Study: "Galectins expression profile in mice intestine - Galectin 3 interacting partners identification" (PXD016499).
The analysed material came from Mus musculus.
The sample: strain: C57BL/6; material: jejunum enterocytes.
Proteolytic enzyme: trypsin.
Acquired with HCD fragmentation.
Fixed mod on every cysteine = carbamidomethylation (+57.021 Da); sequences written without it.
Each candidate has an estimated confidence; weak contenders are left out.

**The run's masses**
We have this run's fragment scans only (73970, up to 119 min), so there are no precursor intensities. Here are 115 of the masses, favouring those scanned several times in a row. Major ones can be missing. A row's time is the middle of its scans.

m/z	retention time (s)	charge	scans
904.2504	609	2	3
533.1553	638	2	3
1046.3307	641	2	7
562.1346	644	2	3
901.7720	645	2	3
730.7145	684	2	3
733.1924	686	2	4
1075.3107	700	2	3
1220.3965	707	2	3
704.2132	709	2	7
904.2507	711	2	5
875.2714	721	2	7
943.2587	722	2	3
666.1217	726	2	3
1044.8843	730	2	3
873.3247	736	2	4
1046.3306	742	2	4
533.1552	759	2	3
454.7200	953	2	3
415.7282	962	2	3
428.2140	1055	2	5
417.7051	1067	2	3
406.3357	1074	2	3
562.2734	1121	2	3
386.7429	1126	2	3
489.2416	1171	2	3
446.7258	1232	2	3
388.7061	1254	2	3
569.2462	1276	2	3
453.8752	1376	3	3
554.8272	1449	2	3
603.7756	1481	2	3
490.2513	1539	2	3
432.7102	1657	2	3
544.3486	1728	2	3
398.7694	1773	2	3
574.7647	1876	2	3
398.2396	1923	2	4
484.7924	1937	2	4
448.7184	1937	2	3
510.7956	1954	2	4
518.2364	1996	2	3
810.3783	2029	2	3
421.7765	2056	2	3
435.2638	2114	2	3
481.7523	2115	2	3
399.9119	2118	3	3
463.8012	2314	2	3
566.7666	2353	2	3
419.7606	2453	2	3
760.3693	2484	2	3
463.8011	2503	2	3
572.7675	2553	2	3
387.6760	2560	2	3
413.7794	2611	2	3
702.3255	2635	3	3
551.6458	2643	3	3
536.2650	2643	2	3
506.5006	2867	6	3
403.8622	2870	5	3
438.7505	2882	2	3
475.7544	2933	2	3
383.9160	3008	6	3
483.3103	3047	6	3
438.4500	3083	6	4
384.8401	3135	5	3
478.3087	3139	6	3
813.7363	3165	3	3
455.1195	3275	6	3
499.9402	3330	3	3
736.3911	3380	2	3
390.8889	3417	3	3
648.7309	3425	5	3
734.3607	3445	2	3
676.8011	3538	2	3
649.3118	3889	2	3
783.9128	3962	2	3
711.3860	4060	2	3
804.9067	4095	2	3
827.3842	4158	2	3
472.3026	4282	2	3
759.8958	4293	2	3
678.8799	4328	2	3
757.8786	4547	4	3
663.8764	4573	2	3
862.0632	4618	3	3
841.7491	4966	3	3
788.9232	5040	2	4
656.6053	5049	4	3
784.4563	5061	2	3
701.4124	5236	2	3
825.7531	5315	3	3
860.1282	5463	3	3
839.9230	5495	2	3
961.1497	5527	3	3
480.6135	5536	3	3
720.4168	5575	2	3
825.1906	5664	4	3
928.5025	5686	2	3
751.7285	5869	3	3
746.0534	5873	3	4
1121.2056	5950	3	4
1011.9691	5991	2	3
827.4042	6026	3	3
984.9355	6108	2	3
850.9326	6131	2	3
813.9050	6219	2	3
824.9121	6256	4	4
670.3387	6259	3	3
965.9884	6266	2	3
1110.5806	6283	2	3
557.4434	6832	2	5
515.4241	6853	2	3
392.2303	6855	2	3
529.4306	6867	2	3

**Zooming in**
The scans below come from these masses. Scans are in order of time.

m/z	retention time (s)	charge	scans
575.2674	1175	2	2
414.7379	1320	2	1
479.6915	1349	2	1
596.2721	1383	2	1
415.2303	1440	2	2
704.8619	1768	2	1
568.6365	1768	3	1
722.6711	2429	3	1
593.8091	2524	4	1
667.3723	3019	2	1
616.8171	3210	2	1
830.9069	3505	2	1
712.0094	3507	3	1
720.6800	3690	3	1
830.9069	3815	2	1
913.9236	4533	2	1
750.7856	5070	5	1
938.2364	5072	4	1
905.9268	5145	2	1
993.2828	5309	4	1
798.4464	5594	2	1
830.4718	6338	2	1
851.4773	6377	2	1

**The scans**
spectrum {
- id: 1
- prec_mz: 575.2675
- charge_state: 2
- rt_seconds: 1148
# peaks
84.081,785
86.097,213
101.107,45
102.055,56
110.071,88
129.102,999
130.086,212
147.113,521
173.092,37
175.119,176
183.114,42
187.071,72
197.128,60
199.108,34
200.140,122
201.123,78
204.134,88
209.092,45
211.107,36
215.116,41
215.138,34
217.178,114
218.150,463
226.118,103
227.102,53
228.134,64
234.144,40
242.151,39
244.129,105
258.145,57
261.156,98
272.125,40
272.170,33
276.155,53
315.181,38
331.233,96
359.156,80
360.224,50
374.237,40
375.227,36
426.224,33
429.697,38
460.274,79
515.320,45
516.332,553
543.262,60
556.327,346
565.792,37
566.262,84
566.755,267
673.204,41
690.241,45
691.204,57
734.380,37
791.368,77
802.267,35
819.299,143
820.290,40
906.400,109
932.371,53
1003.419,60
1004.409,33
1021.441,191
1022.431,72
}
Putative IDs:
* KDDTDDEIAK 0.99
Fragment matches: [(147.113, "y1"), (218.150, "y2"), (331.233, "y3"), (460.274, "y4"), (906.400, "y8"), (244.129, "b2"), (359.156, "b3"), (819.299, "b7"), (1003.419, "b9"), (129.102, "y1-H2O"), (130.086, "y1-NH3"), (200.140, "y2-H2O"), (201.123, "y2-NH3"), (1004.409, "y9-NH3"), (226.118, "b2-H2O"), (227.102, "b2-NH3"), (802.267, "b7-NH3"), (101.107, "a1"), (566.262, "precursor-H2O++"), (566.755, "precursor-NH3++"), (84.081, "imm(K-NH3)"), (86.097, "imm(L/I)"), (102.055, "imm(E)")]

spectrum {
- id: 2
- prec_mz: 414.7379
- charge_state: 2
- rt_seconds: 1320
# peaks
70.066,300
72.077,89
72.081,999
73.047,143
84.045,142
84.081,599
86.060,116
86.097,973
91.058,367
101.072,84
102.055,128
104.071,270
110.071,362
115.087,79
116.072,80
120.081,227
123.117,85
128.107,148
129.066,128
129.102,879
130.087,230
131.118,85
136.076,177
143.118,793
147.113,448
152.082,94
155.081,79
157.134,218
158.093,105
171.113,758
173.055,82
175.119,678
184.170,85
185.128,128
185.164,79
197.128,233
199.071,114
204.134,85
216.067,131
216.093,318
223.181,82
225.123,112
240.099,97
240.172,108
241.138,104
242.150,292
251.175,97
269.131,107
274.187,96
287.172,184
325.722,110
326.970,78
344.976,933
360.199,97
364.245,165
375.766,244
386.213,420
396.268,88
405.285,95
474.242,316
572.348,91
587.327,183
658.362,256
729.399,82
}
Putative IDs:
* VAALNGQR 0.99
Fragment matches: [(175.119, "y1"), (360.199, "y3"), (474.242, "y4"), (587.327, "y5"), (658.362, "y6"), (729.399, "y7"), (171.113, "b2"), (242.150, "b3"), (158.093, "y1-NH3"), (143.118, "a2"), (72.081, "imm(V)"), (84.045, "imm(Q-NH3)"), (86.097, "imm(L/I)"), (101.072, "imm(Q)")]

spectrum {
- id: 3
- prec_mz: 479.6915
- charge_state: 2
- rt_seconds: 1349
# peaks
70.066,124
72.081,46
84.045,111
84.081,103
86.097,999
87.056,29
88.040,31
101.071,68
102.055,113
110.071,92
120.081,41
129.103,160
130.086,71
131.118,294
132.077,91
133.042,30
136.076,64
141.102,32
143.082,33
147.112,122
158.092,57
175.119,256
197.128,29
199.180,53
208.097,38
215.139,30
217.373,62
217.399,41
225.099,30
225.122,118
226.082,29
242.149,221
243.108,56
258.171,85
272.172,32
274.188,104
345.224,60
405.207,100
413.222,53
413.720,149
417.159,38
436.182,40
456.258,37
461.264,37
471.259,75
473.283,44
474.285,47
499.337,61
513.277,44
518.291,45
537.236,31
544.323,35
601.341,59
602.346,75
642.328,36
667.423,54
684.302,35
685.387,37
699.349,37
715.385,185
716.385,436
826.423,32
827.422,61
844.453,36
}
Putative IDs:
* NCFTCEK 0.90
Fragment matches: [(147.112, "y1"), (436.182, "y3"), (537.236, "y4"), (684.302, "y5"), (129.103, "y1-H2O"), (130.086, "y1-NH3"), (87.056, "a1"), (84.045, "imm(E-H2O)"), (84.081, "imm(K-NH3)"), (102.055, "imm(E)"), (120.081, "imm(F)"), (133.042, "imm(C(cam))")]

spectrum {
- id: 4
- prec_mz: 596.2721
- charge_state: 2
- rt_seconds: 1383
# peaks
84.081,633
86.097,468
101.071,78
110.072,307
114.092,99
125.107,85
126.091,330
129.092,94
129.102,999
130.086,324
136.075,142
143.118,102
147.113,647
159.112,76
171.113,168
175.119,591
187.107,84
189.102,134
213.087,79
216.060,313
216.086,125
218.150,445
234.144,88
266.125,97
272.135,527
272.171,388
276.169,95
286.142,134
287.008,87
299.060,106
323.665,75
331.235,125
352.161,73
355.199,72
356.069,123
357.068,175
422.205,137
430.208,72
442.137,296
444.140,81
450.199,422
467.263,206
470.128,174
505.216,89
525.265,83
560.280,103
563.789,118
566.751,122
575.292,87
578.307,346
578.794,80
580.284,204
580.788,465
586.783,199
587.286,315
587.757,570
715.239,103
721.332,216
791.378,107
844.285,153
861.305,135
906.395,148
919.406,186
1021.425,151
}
Relative to scan 1, the neutral mass is about 42.01 Da heavier. Shared peaks include that scan's y1, y2, y3 and y8. Moved by the same mass: scan 1's b2 to 286.142, b7 to 861.305.
Putative IDs:
* (+42.01)-KDDTDDEIAK 0.90
Fragment matches: [(147.113, "y1"), (218.150, "y2"), (331.235, "y3"), (575.292, "y5"), (791.378, "y7"), (906.395, "y8"), (1021.425, "y9"), (171.113, "b1"), (286.142, "b2"), (861.305, "b7"), (129.102, "y1-H2O"), (130.086, "y1-NH3"), (715.239, "b6-NH3"), (844.285, "b7-NH3"), (143.118, "a1"), (587.757, "precursor-NH3++"), (84.081, "imm(K-NH3)"), (86.097, "imm(L/I)")]

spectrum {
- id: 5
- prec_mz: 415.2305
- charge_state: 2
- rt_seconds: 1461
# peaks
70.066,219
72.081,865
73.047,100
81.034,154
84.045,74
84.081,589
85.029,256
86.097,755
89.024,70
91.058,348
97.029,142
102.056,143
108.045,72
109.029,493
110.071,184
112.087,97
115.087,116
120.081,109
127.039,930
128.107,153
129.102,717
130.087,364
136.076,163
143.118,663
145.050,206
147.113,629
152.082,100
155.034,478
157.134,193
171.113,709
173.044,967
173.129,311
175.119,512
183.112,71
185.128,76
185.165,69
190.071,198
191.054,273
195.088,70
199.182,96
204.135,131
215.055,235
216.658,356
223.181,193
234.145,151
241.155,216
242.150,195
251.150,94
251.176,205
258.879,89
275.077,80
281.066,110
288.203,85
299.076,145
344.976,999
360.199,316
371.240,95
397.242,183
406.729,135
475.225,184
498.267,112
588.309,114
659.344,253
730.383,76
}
Relative to scan 2, the neutral mass is about 0.99 Da heavier. The peaks in common include that scan's b2, b3, y1 and y3. Moved by the same mass: scan 2's y4 to 475.225, y5 to 588.309, y6 to 659.344, y7 to 730.383.
Putative IDs:
* VAALN(+0.98)GQR 0.99
Fragment matches: [(175.119, "y1"), (360.199, "y3"), (475.225, "y4"), (588.309, "y5"), (659.344, "y6"), (730.383, "y7"), (171.113, "b2"), (242.150, "b3"), (143.118, "a2"), (72.081, "imm(V)"), (84.045, "imm(Q-NH3)"), (86.097, "imm(L/I)"), (112.087, "imm(R-NH3)")]

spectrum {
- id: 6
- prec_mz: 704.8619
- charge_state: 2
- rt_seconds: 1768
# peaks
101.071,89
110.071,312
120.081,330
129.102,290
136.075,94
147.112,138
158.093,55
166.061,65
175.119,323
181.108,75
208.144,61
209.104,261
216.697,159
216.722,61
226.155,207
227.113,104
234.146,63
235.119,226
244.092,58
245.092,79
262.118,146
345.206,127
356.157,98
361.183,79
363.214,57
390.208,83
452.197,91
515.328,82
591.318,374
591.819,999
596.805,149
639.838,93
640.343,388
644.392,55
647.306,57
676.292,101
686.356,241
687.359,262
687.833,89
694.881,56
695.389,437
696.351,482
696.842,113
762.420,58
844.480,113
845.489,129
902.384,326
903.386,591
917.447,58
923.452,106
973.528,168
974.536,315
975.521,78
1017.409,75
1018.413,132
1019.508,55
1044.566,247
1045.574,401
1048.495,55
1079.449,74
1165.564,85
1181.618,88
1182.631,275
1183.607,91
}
Putative IDs:
* SRELYLQEQSR 0.90
Fragment matches: [(175.119, "y1"), (390.208, "y3"), (647.306, "y5"), (923.452, "y7"), (1165.564, "y9"), (762.420, "b6"), (1019.508, "b8"), (158.093, "y1-NH3"), (227.113, "b2-NH3"), (356.157, "b3-NH3"), (696.351, "precursor-NH3++"), (101.071, "imm(Q)"), (136.075, "imm(Y)")]
Likely interfering peptide: KPHAESLELQVR (2+, m/z 703.89): b2 226.155, b3 363.214, y4 515.328, y7 844.480, y8 973.528, y9 1044.566, y10 1181.618

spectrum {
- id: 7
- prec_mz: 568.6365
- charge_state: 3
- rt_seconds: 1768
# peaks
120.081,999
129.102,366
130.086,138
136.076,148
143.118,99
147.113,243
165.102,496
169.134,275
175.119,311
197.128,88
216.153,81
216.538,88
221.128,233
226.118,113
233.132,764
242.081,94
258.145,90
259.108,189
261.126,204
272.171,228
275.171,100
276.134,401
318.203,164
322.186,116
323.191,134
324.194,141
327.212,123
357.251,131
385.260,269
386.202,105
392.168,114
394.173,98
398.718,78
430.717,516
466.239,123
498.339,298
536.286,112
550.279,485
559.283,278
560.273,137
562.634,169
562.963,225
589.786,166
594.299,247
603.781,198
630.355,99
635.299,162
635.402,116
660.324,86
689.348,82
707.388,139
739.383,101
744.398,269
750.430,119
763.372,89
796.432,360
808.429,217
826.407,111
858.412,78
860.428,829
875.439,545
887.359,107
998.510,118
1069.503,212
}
Putative IDs:
* GIRPGNSGSQDHILPR 0.99
Fragment matches: [(175.119, "y1"), (272.171, "y2"), (385.260, "y3"), (498.339, "y4"), (635.402, "y5"), (318.203, "y5++"), (750.430, "y6"), (689.348, "y13++"), (327.212, "b3"), (739.383, "b8"), (826.407, "b9"), (1069.503, "b11"), (603.781, "b12++"), (660.324, "b13++"), (143.118, "a2"), (562.634, "precursor-H2O+++"), (562.963, "precursor-NH3+++")]
Likely interfering peptide: M(+15.99)IMNNIQQK (2+, m/z 568.28): y1 147.113, b2 261.126, y2 275.171, b3 392.168, y5 630.355, y6 744.398, y7 875.439

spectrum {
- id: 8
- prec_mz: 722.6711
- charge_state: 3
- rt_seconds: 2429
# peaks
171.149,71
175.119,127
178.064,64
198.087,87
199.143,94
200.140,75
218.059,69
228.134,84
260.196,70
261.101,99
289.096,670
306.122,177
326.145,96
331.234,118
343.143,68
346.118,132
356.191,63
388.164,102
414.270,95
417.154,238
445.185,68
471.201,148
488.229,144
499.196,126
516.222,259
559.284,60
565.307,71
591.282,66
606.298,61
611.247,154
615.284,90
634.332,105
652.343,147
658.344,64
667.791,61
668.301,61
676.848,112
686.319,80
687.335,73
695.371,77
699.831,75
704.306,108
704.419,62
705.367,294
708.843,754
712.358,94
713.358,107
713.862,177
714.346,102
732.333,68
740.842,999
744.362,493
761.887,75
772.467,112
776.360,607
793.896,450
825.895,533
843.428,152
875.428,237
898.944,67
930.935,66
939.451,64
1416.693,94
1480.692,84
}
Putative IDs:
* AGCQVVAPSDM(+15.99)M(+15.99)DGRVEAIK 0.90
Fragment matches: [(260.196, "y2"), (331.234, "y3"), (772.467, "y7"), (591.282, "y10++"), (740.842, "y13++"), (776.360, "y14++"), (825.895, "y15++"), (875.428, "y16++"), (939.451, "y17++"), (289.096, "b3"), (417.154, "b4"), (516.222, "b5"), (559.284, "y10-CH4SO++"), (708.843, "y13-CH4SO++"), (732.333, "y13-NH3++"), (744.362, "y14-CH4SO++"), (793.896, "y15-CH4SO++"), (843.428, "y16-CH4SO++"), (930.935, "y17-NH3++"), (499.196, "b5-NH3"), (261.101, "a3"), (488.229, "a5"), (171.149, "internal-VV-CO"), (199.143, "internal-VV"), (200.140, "internal-QV-CO"), (218.059, "internal-GC"), (228.134, "internal-QV"), (346.118, "internal-GCQ"), (388.164, "internal-CQV"), (445.185, "internal-GCQV")]

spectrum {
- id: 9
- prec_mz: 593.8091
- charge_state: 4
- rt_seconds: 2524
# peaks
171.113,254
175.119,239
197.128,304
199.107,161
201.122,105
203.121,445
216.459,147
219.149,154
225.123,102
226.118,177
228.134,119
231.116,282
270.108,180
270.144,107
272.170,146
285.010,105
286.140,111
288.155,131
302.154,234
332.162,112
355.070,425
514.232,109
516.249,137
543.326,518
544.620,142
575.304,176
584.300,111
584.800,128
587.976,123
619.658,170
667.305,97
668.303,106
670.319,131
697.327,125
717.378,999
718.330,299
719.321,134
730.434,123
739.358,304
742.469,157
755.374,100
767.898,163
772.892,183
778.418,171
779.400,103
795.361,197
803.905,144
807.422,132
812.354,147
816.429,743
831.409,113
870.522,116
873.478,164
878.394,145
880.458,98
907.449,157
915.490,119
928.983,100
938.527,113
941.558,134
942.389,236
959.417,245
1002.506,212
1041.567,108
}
Putative IDs:
* MVAVDPGAPTPEEHAQGAITKPR 0.99
Fragment matches: [(175.119, "y1"), (272.170, "y2"), (870.522, "y8"), (941.558, "y9"), (717.378, "y13++"), (767.898, "y14++"), (816.429, "y15++"), (544.620, "y15+++"), (880.458, "y17++"), (928.983, "y18++"), (619.658, "y18+++"), (231.116, "b2"), (302.154, "b3"), (516.249, "b5"), (670.319, "b7"), (807.422, "y15-H2O++"), (203.121, "a2"), (226.118, "internal-PGA"), (270.108, "internal-DPG"), (270.144, "internal-APT"), (286.140, "internal-AVD")]

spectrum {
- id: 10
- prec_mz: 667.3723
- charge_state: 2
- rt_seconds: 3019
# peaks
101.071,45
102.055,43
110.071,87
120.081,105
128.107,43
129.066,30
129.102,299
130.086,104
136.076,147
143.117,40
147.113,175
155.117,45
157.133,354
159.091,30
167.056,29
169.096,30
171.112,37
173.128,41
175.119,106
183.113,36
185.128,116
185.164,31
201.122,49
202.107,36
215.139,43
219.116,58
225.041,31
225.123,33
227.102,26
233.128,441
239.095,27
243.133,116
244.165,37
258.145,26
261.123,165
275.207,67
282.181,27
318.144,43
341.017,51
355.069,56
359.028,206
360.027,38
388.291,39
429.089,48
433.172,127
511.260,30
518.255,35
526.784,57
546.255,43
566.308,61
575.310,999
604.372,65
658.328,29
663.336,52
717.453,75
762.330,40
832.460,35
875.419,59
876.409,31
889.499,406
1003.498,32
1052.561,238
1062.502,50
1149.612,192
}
Putative IDs:
* ALPYGDISELKK 0.99
Fragment matches: [(147.113, "y1"), (275.207, "y2"), (388.291, "y3"), (717.453, "y6"), (889.499, "y8"), (1052.561, "y9"), (526.784, "y9++"), (1149.612, "y10"), (575.310, "y10++"), (185.128, "b2"), (282.181, "b3"), (129.102, "y1-H2O"), (130.086, "y1-NH3"), (566.308, "y10-H2O++"), (157.133, "a2"), (173.128, "internal-IS-CO"), (183.113, "internal-IS-H2O"), (201.122, "internal-IS"), (215.139, "internal-EL-CO"), (225.123, "internal-EL-H2O"), (233.128, "internal-PY-CO"), (243.133, "internal-EL"), (261.123, "internal-PY"), (318.144, "internal-PYG"), (433.172, "internal-PYGD"), (546.255, "internal-PYGDI"), (102.055, "imm(E)"), (136.076, "imm(Y)")]

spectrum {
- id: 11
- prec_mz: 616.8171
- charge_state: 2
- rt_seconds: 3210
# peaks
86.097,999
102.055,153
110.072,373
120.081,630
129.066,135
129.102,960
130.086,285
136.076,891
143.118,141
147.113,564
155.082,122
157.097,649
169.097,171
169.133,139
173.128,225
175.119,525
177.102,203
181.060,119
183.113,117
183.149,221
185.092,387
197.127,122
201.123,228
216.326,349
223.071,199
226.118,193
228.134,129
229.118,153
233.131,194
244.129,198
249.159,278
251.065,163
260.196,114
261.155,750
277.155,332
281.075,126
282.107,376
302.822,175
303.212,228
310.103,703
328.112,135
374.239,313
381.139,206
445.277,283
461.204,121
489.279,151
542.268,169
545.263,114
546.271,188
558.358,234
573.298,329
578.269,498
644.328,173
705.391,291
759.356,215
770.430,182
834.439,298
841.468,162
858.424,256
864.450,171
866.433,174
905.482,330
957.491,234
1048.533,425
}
Putative IDs: none found

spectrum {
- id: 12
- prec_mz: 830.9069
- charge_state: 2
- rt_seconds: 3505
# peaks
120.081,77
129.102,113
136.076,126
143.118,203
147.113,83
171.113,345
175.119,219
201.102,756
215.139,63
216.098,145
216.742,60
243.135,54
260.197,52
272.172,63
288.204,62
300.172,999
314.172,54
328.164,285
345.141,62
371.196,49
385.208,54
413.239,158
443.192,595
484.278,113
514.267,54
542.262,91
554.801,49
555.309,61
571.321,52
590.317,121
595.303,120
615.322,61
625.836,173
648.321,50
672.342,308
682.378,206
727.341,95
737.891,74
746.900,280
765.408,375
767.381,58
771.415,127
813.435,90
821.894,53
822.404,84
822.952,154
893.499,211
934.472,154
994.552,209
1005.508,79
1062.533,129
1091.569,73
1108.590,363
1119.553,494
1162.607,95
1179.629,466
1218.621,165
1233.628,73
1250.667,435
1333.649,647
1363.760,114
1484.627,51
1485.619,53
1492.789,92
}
Putative IDs:
* (+42.01)-WVDVGGAYVGPTQNR 0.90
Fragment matches: [(175.119, "y1"), (615.322, "y5"), (672.342, "y6"), (771.415, "y7"), (934.472, "y8"), (1005.508, "y9"), (1062.533, "y10"), (1119.553, "y11"), (1218.621, "y12"), (1333.649, "y13"), (328.164, "b2"), (443.192, "b3"), (542.262, "b4"), (727.341, "b7"), (201.102, "a1"), (300.172, "a2"), (514.267, "a4"), (821.894, "precursor-H2O++"), (314.172, "internal-VDV"), (136.076, "imm(Y)")]

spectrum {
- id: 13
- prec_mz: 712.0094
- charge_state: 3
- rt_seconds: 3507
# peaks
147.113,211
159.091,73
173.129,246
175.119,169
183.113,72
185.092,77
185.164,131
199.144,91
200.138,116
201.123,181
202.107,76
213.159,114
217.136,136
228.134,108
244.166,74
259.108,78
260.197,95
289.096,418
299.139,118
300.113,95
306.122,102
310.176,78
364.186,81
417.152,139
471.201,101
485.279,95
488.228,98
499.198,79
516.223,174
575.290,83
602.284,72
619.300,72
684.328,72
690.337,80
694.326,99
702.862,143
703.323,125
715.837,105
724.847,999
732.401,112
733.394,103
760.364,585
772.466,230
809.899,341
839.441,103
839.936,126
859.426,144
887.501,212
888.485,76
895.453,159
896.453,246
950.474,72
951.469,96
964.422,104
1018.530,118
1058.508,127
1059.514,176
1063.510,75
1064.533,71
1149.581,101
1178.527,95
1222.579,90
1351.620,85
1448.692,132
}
Against scan 8, the neutral mass is about 31.99 Da lighter. The peaks in common include scan 8's b3, b4, b5, y2 and y7. Moved by the same mass, divided by the ion's charge: scan 8's y10++ to 575.290, y13++ to 724.847, y14++ to 760.364, y15++ to 809.899, y16++ to 859.426.
Putative IDs:
* AGCQVVAPSDMMDGRVEAIK 0.99
Fragment matches: [(147.113, "y1"), (260.197, "y2"), (772.466, "y7"), (887.501, "y8"), (1018.530, "y9"), (1149.581, "y10"), (575.290, "y10++"), (1351.620, "y12"), (1448.692, "y13"), (724.847, "y13++"), (760.364, "y14++"), (809.899, "y15++"), (859.426, "y16++"), (289.096, "b3"), (417.152, "b4"), (516.223, "b5"), (715.837, "y13-H2O++"), (499.198, "b5-NH3"), (488.228, "a5"), (185.092, "internal-PS"), (199.144, "internal-VV"), (200.138, "internal-QV-CO"), (228.134, "internal-QV")]

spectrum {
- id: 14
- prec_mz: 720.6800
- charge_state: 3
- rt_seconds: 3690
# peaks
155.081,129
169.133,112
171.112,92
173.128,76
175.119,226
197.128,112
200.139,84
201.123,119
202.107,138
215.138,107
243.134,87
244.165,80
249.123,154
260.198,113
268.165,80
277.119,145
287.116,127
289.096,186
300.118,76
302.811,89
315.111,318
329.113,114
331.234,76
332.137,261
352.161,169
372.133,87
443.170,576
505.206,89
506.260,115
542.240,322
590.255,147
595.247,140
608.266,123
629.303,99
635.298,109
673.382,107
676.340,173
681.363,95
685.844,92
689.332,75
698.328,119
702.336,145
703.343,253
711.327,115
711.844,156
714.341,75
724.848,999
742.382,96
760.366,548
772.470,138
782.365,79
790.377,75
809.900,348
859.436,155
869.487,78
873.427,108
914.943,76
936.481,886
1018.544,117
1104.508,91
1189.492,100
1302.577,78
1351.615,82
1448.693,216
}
Relative to scan 13, this peptide measures about 26.01 Da heavier. The peaks in common include that scan's y2, y7, y9, y13, y13++, y14++, y15++ and y16++. Moved by the same mass: that scan's b3 to 315.111, b4 to 443.170, b5 to 542.240.
Putative IDs:
* (+26.02)-AGCQVVAPSDMMDGRVEAIK 0.90
Fragment matches: [(260.198, "y2"), (331.234, "y3"), (772.470, "y7"), (1018.544, "y9"), (1448.693, "y13"), (724.848, "y13++"), (760.366, "y14++"), (809.900, "y15++"), (859.436, "y16++"), (155.081, "b2"), (315.111, "b3"), (443.170, "b4"), (542.240, "b5"), (869.487, "y8-H2O"), (914.943, "y17-NH3++"), (287.116, "a3"), (171.112, "internal-VA"), (268.165, "internal-VAP"), (289.096, "internal-CQ"), (300.118, "internal-PSD")]

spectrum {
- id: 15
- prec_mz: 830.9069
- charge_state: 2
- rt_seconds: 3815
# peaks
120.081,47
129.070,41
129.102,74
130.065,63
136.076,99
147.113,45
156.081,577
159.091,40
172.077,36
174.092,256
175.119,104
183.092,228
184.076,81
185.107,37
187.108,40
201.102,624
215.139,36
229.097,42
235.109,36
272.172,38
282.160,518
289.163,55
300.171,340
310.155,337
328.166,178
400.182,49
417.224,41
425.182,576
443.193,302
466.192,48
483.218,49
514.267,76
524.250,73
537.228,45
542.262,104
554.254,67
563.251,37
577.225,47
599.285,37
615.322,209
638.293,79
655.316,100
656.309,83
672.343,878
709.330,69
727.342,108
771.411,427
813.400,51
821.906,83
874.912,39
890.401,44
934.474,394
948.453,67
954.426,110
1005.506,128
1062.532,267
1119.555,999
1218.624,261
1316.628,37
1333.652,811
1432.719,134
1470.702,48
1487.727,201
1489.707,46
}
Same precursor as scan 12, but 5 min later. Recurring here: that scan's y6, y7, y8, y9, y10, y11, y12 and y13.
Putative IDs:
* (+42.01)-WVDVGGAYVGPTQNR 0.85
* something else 0.15
Fragment matches: [(175.119, "y1"), (289.163, "y2"), (417.224, "y3"), (615.322, "y5"), (672.343, "y6"), (771.411, "y7"), (934.474, "y8"), (1005.506, "y9"), (1062.532, "y10"), (1119.555, "y11"), (1218.624, "y12"), (1333.652, "y13"), (1432.719, "y14"), (229.097, "b1"), (328.166, "b2"), (443.193, "b3"), (542.262, "b4"), (599.285, "b5"), (656.309, "b6"), (727.342, "b7"), (890.401, "b8"), (655.316, "y6-NH3"), (1316.628, "y13-NH3"), (310.155, "b2-H2O"), (425.182, "b3-H2O"), (524.250, "b4-H2O"), (638.293, "b6-H2O"), (709.330, "b7-H2O"), (201.102, "a1"), (300.171, "a2"), (514.267, "a4"), (821.906, "precursor-H2O++"), (235.109, "internal-AY"), (136.076, "imm(Y)"), (159.091, "imm(W)")]

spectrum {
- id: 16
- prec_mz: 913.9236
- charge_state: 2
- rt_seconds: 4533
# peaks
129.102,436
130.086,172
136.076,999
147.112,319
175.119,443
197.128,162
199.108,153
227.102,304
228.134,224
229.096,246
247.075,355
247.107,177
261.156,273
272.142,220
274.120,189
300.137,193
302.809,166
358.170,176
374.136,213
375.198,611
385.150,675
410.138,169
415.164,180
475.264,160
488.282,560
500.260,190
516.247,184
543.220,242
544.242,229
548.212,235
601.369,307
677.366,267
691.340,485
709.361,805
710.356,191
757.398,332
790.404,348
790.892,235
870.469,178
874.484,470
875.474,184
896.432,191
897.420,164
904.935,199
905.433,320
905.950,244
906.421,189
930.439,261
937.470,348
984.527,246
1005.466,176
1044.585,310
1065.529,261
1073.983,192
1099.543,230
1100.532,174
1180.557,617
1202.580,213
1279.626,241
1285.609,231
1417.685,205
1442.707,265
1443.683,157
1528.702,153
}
Putative IDs:
* MDYPEM(+15.99)GICIIINNK 0.99
Fragment matches: [(147.112, "y1"), (261.156, "y2"), (375.198, "y3"), (488.282, "y4"), (601.369, "y5"), (874.484, "y7"), (1044.585, "y9"), (709.361, "y12++"), (790.892, "y13++"), (247.075, "b2"), (410.138, "b3"), (129.102, "y1-H2O"), (130.086, "y1-NH3"), (358.170, "y3-NH3"), (677.366, "y12-CH4SO++"), (374.136, "internal-PEM(+15.99)"), (544.242, "internal-PEM(+15.99)GI"), (136.076, "imm(Y)")]

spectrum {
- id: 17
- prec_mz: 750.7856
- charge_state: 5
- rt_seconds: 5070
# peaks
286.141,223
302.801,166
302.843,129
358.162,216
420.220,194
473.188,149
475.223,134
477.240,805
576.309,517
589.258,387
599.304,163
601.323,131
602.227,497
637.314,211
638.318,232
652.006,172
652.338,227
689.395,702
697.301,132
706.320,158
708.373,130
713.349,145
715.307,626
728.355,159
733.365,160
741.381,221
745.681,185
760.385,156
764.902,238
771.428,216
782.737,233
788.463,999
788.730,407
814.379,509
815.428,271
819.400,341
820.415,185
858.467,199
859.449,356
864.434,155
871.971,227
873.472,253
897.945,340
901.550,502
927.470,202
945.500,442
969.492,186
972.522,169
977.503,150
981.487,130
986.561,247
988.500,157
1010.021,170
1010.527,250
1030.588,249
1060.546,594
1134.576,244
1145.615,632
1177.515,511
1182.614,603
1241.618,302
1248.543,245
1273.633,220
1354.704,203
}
Putative IDs:
* DGIEPGHIPGSVNIPFTEFLTNEGLEKSPEEIKR 0.90
Fragment matches: [(771.428, "y6"), (858.467, "y7"), (986.561, "y8"), (764.902, "y13++"), (815.428, "y14++"), (871.971, "y15++"), (945.500, "y16++"), (1010.021, "y17++"), (1060.546, "y18++"), (1182.614, "y20++"), (788.730, "y20+++"), (864.434, "y22+++"), (286.141, "b3"), (706.320, "b7"), (819.400, "b8"), (1273.633, "b13"), (637.314, "b13++"), (733.365, "b15-H2O++"), (1010.527, "y17++ isotope")]

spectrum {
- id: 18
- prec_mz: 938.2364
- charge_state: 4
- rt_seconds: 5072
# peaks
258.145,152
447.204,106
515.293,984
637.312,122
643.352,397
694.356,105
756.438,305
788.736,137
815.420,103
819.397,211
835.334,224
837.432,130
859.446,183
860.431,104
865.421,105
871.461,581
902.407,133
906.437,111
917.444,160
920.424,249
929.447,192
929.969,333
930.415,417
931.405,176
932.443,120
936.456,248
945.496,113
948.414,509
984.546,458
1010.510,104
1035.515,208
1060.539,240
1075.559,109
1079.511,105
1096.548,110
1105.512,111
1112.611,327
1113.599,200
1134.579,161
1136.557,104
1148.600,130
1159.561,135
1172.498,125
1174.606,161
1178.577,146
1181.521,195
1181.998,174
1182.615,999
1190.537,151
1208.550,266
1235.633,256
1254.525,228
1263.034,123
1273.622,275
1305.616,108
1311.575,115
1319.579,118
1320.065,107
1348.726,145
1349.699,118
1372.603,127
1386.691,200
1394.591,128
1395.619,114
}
The same neutral mass as scan 17, in a different charge state and at about the same time. Recurring here: that scan's b8, b13, b13++, y14++, y16++, y18++, y20++ and y20+++.
Putative IDs:
* DGIEPGHIPGSVNIPFTEFLTNEGLEKSPEEIKR 0.60
* something else 0.40
Fragment matches: [(643.352, "y11++"), (815.420, "y14++"), (945.496, "y16++"), (1060.539, "y18++"), (1182.615, "y20++"), (788.736, "y20+++"), (819.397, "b8"), (1159.561, "b12"), (1273.622, "b13"), (637.312, "b13++"), (1386.691, "b14"), (258.145, "a3")]

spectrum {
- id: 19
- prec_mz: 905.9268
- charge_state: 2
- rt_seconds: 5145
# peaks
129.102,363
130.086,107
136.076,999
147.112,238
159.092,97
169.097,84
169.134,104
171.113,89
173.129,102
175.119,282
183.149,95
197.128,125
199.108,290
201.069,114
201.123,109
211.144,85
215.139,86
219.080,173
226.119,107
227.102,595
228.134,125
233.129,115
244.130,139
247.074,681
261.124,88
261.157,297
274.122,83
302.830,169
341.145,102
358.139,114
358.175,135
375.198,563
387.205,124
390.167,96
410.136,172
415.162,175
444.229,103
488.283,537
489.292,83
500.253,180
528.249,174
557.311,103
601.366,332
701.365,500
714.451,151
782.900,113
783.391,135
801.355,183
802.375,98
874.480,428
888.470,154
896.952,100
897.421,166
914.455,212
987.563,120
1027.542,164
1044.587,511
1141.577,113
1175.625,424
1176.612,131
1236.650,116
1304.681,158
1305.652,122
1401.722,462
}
Relative to scan 16, this peptide measures about 15.99 Da lighter. The peaks in common include that scan's b3, y1, y2, y3, y4, y5, y7 and y9. Shifted by that mass, divided by the ion's charge: scan 16's y12++ to 701.365, y13++ to 782.900.
Putative IDs:
* MDYPEMGICIIINNK 0.99
Fragment matches: [(147.112, "y1"), (261.157, "y2"), (375.198, "y3"), (488.283, "y4"), (601.366, "y5"), (714.451, "y6"), (874.480, "y7"), (987.563, "y8"), (1044.587, "y9"), (1175.625, "y10"), (1304.681, "y11"), (1401.722, "y12"), (701.365, "y12++"), (782.900, "y13++"), (247.074, "b2"), (410.136, "b3"), (129.102, "y1-H2O"), (130.086, "y1-NH3"), (244.130, "y2-NH3"), (358.175, "y3-NH3"), (219.080, "a2"), (897.421, "precursor-NH3++"), (171.113, "internal-GI"), (199.108, "internal-PE-CO"), (227.102, "internal-PE"), (228.134, "internal-IN"), (233.129, "internal-YP-CO"), (261.124, "internal-YP"), (274.122, "internal-IC"), (387.205, "internal-ICI"), (390.167, "internal-YPE"), (415.162, "internal-PEMG"), (444.229, "internal-GICI"), (528.249, "internal-PEMGI"), (136.076, "imm(Y)")]

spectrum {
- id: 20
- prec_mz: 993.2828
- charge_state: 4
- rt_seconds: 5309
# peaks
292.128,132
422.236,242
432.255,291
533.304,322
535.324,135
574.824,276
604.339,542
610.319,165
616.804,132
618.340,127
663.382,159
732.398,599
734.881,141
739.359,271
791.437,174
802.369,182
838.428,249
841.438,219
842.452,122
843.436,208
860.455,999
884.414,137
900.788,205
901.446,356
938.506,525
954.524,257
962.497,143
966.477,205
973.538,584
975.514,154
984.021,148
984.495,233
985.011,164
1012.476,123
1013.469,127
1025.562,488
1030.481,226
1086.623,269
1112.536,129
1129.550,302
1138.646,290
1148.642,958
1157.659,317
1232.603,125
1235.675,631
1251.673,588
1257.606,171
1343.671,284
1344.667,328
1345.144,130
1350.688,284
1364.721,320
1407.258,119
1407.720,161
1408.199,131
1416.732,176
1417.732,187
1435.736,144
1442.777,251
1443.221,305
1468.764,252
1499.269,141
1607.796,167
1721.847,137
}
Putative IDs:
* LKENDQILAINDTPLDQNISHQQAIALLQQATGSLR 0.90
Fragment matches: [(432.255, "y4"), (533.304, "y5"), (604.339, "y6"), (732.398, "y7"), (860.455, "y8"), (973.538, "y9"), (1086.623, "y10"), (1157.659, "y11"), (1251.673, "y23++"), (1416.732, "y26++"), (841.438, "b7"), (954.524, "b8"), (1025.562, "b9"), (1138.646, "b10"), (1468.764, "b13"), (734.881, "b13++"), (1350.688, "b24++"), (900.788, "b24+++"), (1499.269, "b27++"), (842.452, "y8-H2O"), (843.436, "y8-NH3"), (1407.720, "y26-H2O++"), (618.340, "b11-NH3++")]
Likely interfering peptide: QYPPSTQVEVQNDGAESPIFQQLFQK (3+, m/z 993.49): b2 292.128, y3 422.236, y4 535.324, y5 663.382, y6 791.437, b7 802.369, y7 938.506, b9 1030.481, b10 1129.550, y9 1148.642, y10 1235.675, b11 1257.606, y11 1364.721, y14 1607.796, y15 1721.847

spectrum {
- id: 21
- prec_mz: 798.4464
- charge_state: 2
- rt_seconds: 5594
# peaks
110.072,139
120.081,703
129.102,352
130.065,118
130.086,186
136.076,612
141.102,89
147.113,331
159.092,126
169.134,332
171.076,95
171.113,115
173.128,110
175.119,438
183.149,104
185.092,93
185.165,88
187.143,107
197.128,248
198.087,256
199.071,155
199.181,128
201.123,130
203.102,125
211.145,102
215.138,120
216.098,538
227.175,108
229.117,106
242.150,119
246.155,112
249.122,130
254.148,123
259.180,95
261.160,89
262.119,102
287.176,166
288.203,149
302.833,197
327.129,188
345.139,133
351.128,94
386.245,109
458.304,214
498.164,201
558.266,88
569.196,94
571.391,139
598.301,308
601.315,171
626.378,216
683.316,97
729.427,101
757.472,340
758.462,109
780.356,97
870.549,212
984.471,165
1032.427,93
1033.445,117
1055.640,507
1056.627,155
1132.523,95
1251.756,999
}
Putative IDs:
* NTEPVGQLWLGLLR 0.99
Fragment matches: [(175.119, "y1"), (288.203, "y2"), (458.304, "y4"), (571.391, "y5"), (757.472, "y6"), (870.549, "y7"), (1055.640, "y9"), (1251.756, "y11"), (626.378, "y11++"), (216.098, "b2"), (345.139, "b3"), (198.087, "b2-H2O"), (199.071, "b2-NH3"), (327.129, "b3-H2O"), (254.148, "internal-PVG"), (159.092, "imm(W)")]

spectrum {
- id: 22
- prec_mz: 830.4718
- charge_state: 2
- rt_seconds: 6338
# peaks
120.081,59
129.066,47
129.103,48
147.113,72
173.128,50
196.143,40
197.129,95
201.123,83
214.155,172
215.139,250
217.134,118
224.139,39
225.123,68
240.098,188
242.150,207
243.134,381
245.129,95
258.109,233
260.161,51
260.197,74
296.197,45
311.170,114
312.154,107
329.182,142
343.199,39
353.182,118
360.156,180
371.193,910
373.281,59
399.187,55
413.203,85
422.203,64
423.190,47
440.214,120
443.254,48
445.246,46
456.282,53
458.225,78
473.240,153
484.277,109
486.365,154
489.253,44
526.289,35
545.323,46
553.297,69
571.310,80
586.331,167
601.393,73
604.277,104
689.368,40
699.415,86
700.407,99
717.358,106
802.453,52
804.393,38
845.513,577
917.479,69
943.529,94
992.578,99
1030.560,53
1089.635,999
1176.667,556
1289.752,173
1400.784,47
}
Putative IDs:
* IEQLSPFPFDLLLK 0.99
Fragment matches: [(147.113, "y1"), (260.197, "y2"), (373.281, "y3"), (486.365, "y4"), (601.393, "y5"), (845.513, "y7"), (992.578, "y8"), (1089.635, "y9"), (545.323, "y9++"), (1176.667, "y10"), (1289.752, "y11"), (243.134, "b2"), (371.193, "b3"), (484.277, "b4"), (571.310, "b5"), (129.103, "y1-H2O"), (1400.784, "y12-NH3"), (700.407, "y12-H2O++"), (225.123, "b2-H2O"), (353.182, "b3-H2O"), (553.297, "b5-H2O"), (215.139, "a2"), (343.199, "a3"), (456.282, "a4"), (173.128, "internal-LS-CO"), (201.123, "internal-LS"), (214.155, "internal-QL-CO"), (217.134, "internal-PF-CO"), (240.098, "internal-EQ-H2O"), (242.150, "internal-QL"), (245.129, "internal-PF"), (258.109, "internal-EQ"), (311.170, "internal-QLS-H2O"), (329.182, "internal-QLS"), (360.156, "internal-PFD"), (445.246, "internal-LSPF"), (458.225, "internal-EQLS"), (473.240, "internal-PFDL"), (489.253, "internal-PFPF"), (604.277, "internal-PFPFD"), (717.358, "internal-PFPFDL"), (120.081, "imm(F)")]

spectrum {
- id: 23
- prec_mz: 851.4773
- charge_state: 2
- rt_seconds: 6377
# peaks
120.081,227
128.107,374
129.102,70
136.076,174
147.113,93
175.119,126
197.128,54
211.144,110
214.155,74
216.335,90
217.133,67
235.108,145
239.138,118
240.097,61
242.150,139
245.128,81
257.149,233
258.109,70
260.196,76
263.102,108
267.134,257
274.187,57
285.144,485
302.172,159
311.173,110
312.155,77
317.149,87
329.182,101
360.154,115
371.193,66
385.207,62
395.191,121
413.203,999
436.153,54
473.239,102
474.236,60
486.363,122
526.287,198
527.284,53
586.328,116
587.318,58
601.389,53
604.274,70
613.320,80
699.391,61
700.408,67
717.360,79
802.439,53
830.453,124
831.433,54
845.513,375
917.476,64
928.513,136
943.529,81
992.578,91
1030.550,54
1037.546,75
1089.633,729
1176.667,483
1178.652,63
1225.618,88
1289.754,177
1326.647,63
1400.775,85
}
Compared with scan 22, the neutral mass is about 42.01 Da heavier. Shared peaks include that scan's y2, y4, y5, y7, y8, y9, y10 and y11. Moved by the same mass: scan 22's b2 to 285.144, b3 to 413.203, b4 to 526.287, b5 to 613.320.
Putative IDs:
* (+42.01)-IEQLSPFPFDLLLK 0.80
* something else 0.20
Fragment matches: [(147.113, "y1"), (260.196, "y2"), (486.363, "y4"), (601.389, "y5"), (845.513, "y7"), (992.578, "y8"), (1089.633, "y9"), (1176.667, "y10"), (1289.754, "y11"), (285.144, "b2"), (413.203, "b3"), (526.287, "b4"), (613.320, "b5"), (129.102, "y1-H2O"), (1400.775, "y12-NH3"), (700.408, "y12-H2O++"), (267.134, "b2-H2O"), (395.191, "b3-H2O"), (128.107, "a1"), (257.149, "a2"), (385.207, "a3"), (214.155, "internal-QL-CO"), (217.133, "internal-PF-CO"), (235.108, "internal-FD-CO"), (240.097, "internal-EQ-H2O"), (242.150, "internal-QL"), (245.128, "internal-PF"), (258.109, "internal-EQ"), (263.102, "internal-FD"), (311.173, "internal-QLS-H2O"), (329.182, "internal-QLS"), (360.154, "internal-PFD"), (371.193, "internal-EQL"), (473.239, "internal-PFDL"), (604.274, "internal-PFPFD"), (717.360, "internal-PFPFDL"), (120.081, "imm(F)")]

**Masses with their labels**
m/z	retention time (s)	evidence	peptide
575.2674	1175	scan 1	KDDTDDEIAK
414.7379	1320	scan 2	VAALNGQR
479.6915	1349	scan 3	NCFTCEK
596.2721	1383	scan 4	(+42.01)-KDDTDDEIAK
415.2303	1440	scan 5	VAALN(+0.98)GQR
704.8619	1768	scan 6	SRELYLQEQSR
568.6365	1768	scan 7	GIRPGNSGSQDHILPR
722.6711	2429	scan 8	AGCQVVAPSDM(+15.99)M(+15.99)DGRVEAIK
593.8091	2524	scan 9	MVAVDPGAPTPEEHAQGAITKPR
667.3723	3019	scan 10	ALPYGDISELKK
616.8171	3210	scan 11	unknown
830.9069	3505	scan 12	(+42.01)-WVDVGGAYVGPTQNR
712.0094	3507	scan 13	AGCQVVAPSDMMDGRVEAIK
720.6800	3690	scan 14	(+26.02)-AGCQVVAPSDMMDGRVEAIK
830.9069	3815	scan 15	(+42.01)-WVDVGGAYVGPTQNR
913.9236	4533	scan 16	MDYPEM(+15.99)GICIIINNK
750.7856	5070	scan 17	DGIEPGHIPGSVNIPFTEFLTNEGLEKSPEEIKR
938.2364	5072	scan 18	DGIEPGHIPGSVNIPFTEFLTNEGLEKSPEEIKR (uncertain)
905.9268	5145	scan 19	MDYPEMGICIIINNK
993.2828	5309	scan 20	LKENDQILAINDTPLDQNISHQQAIALLQQATGSLR
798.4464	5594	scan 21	NTEPVGQLWLGLLR
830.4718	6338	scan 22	IEQLSPFPFDLLLK
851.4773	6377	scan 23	(+42.01)-IEQLSPFPFDLLLK (uncertain)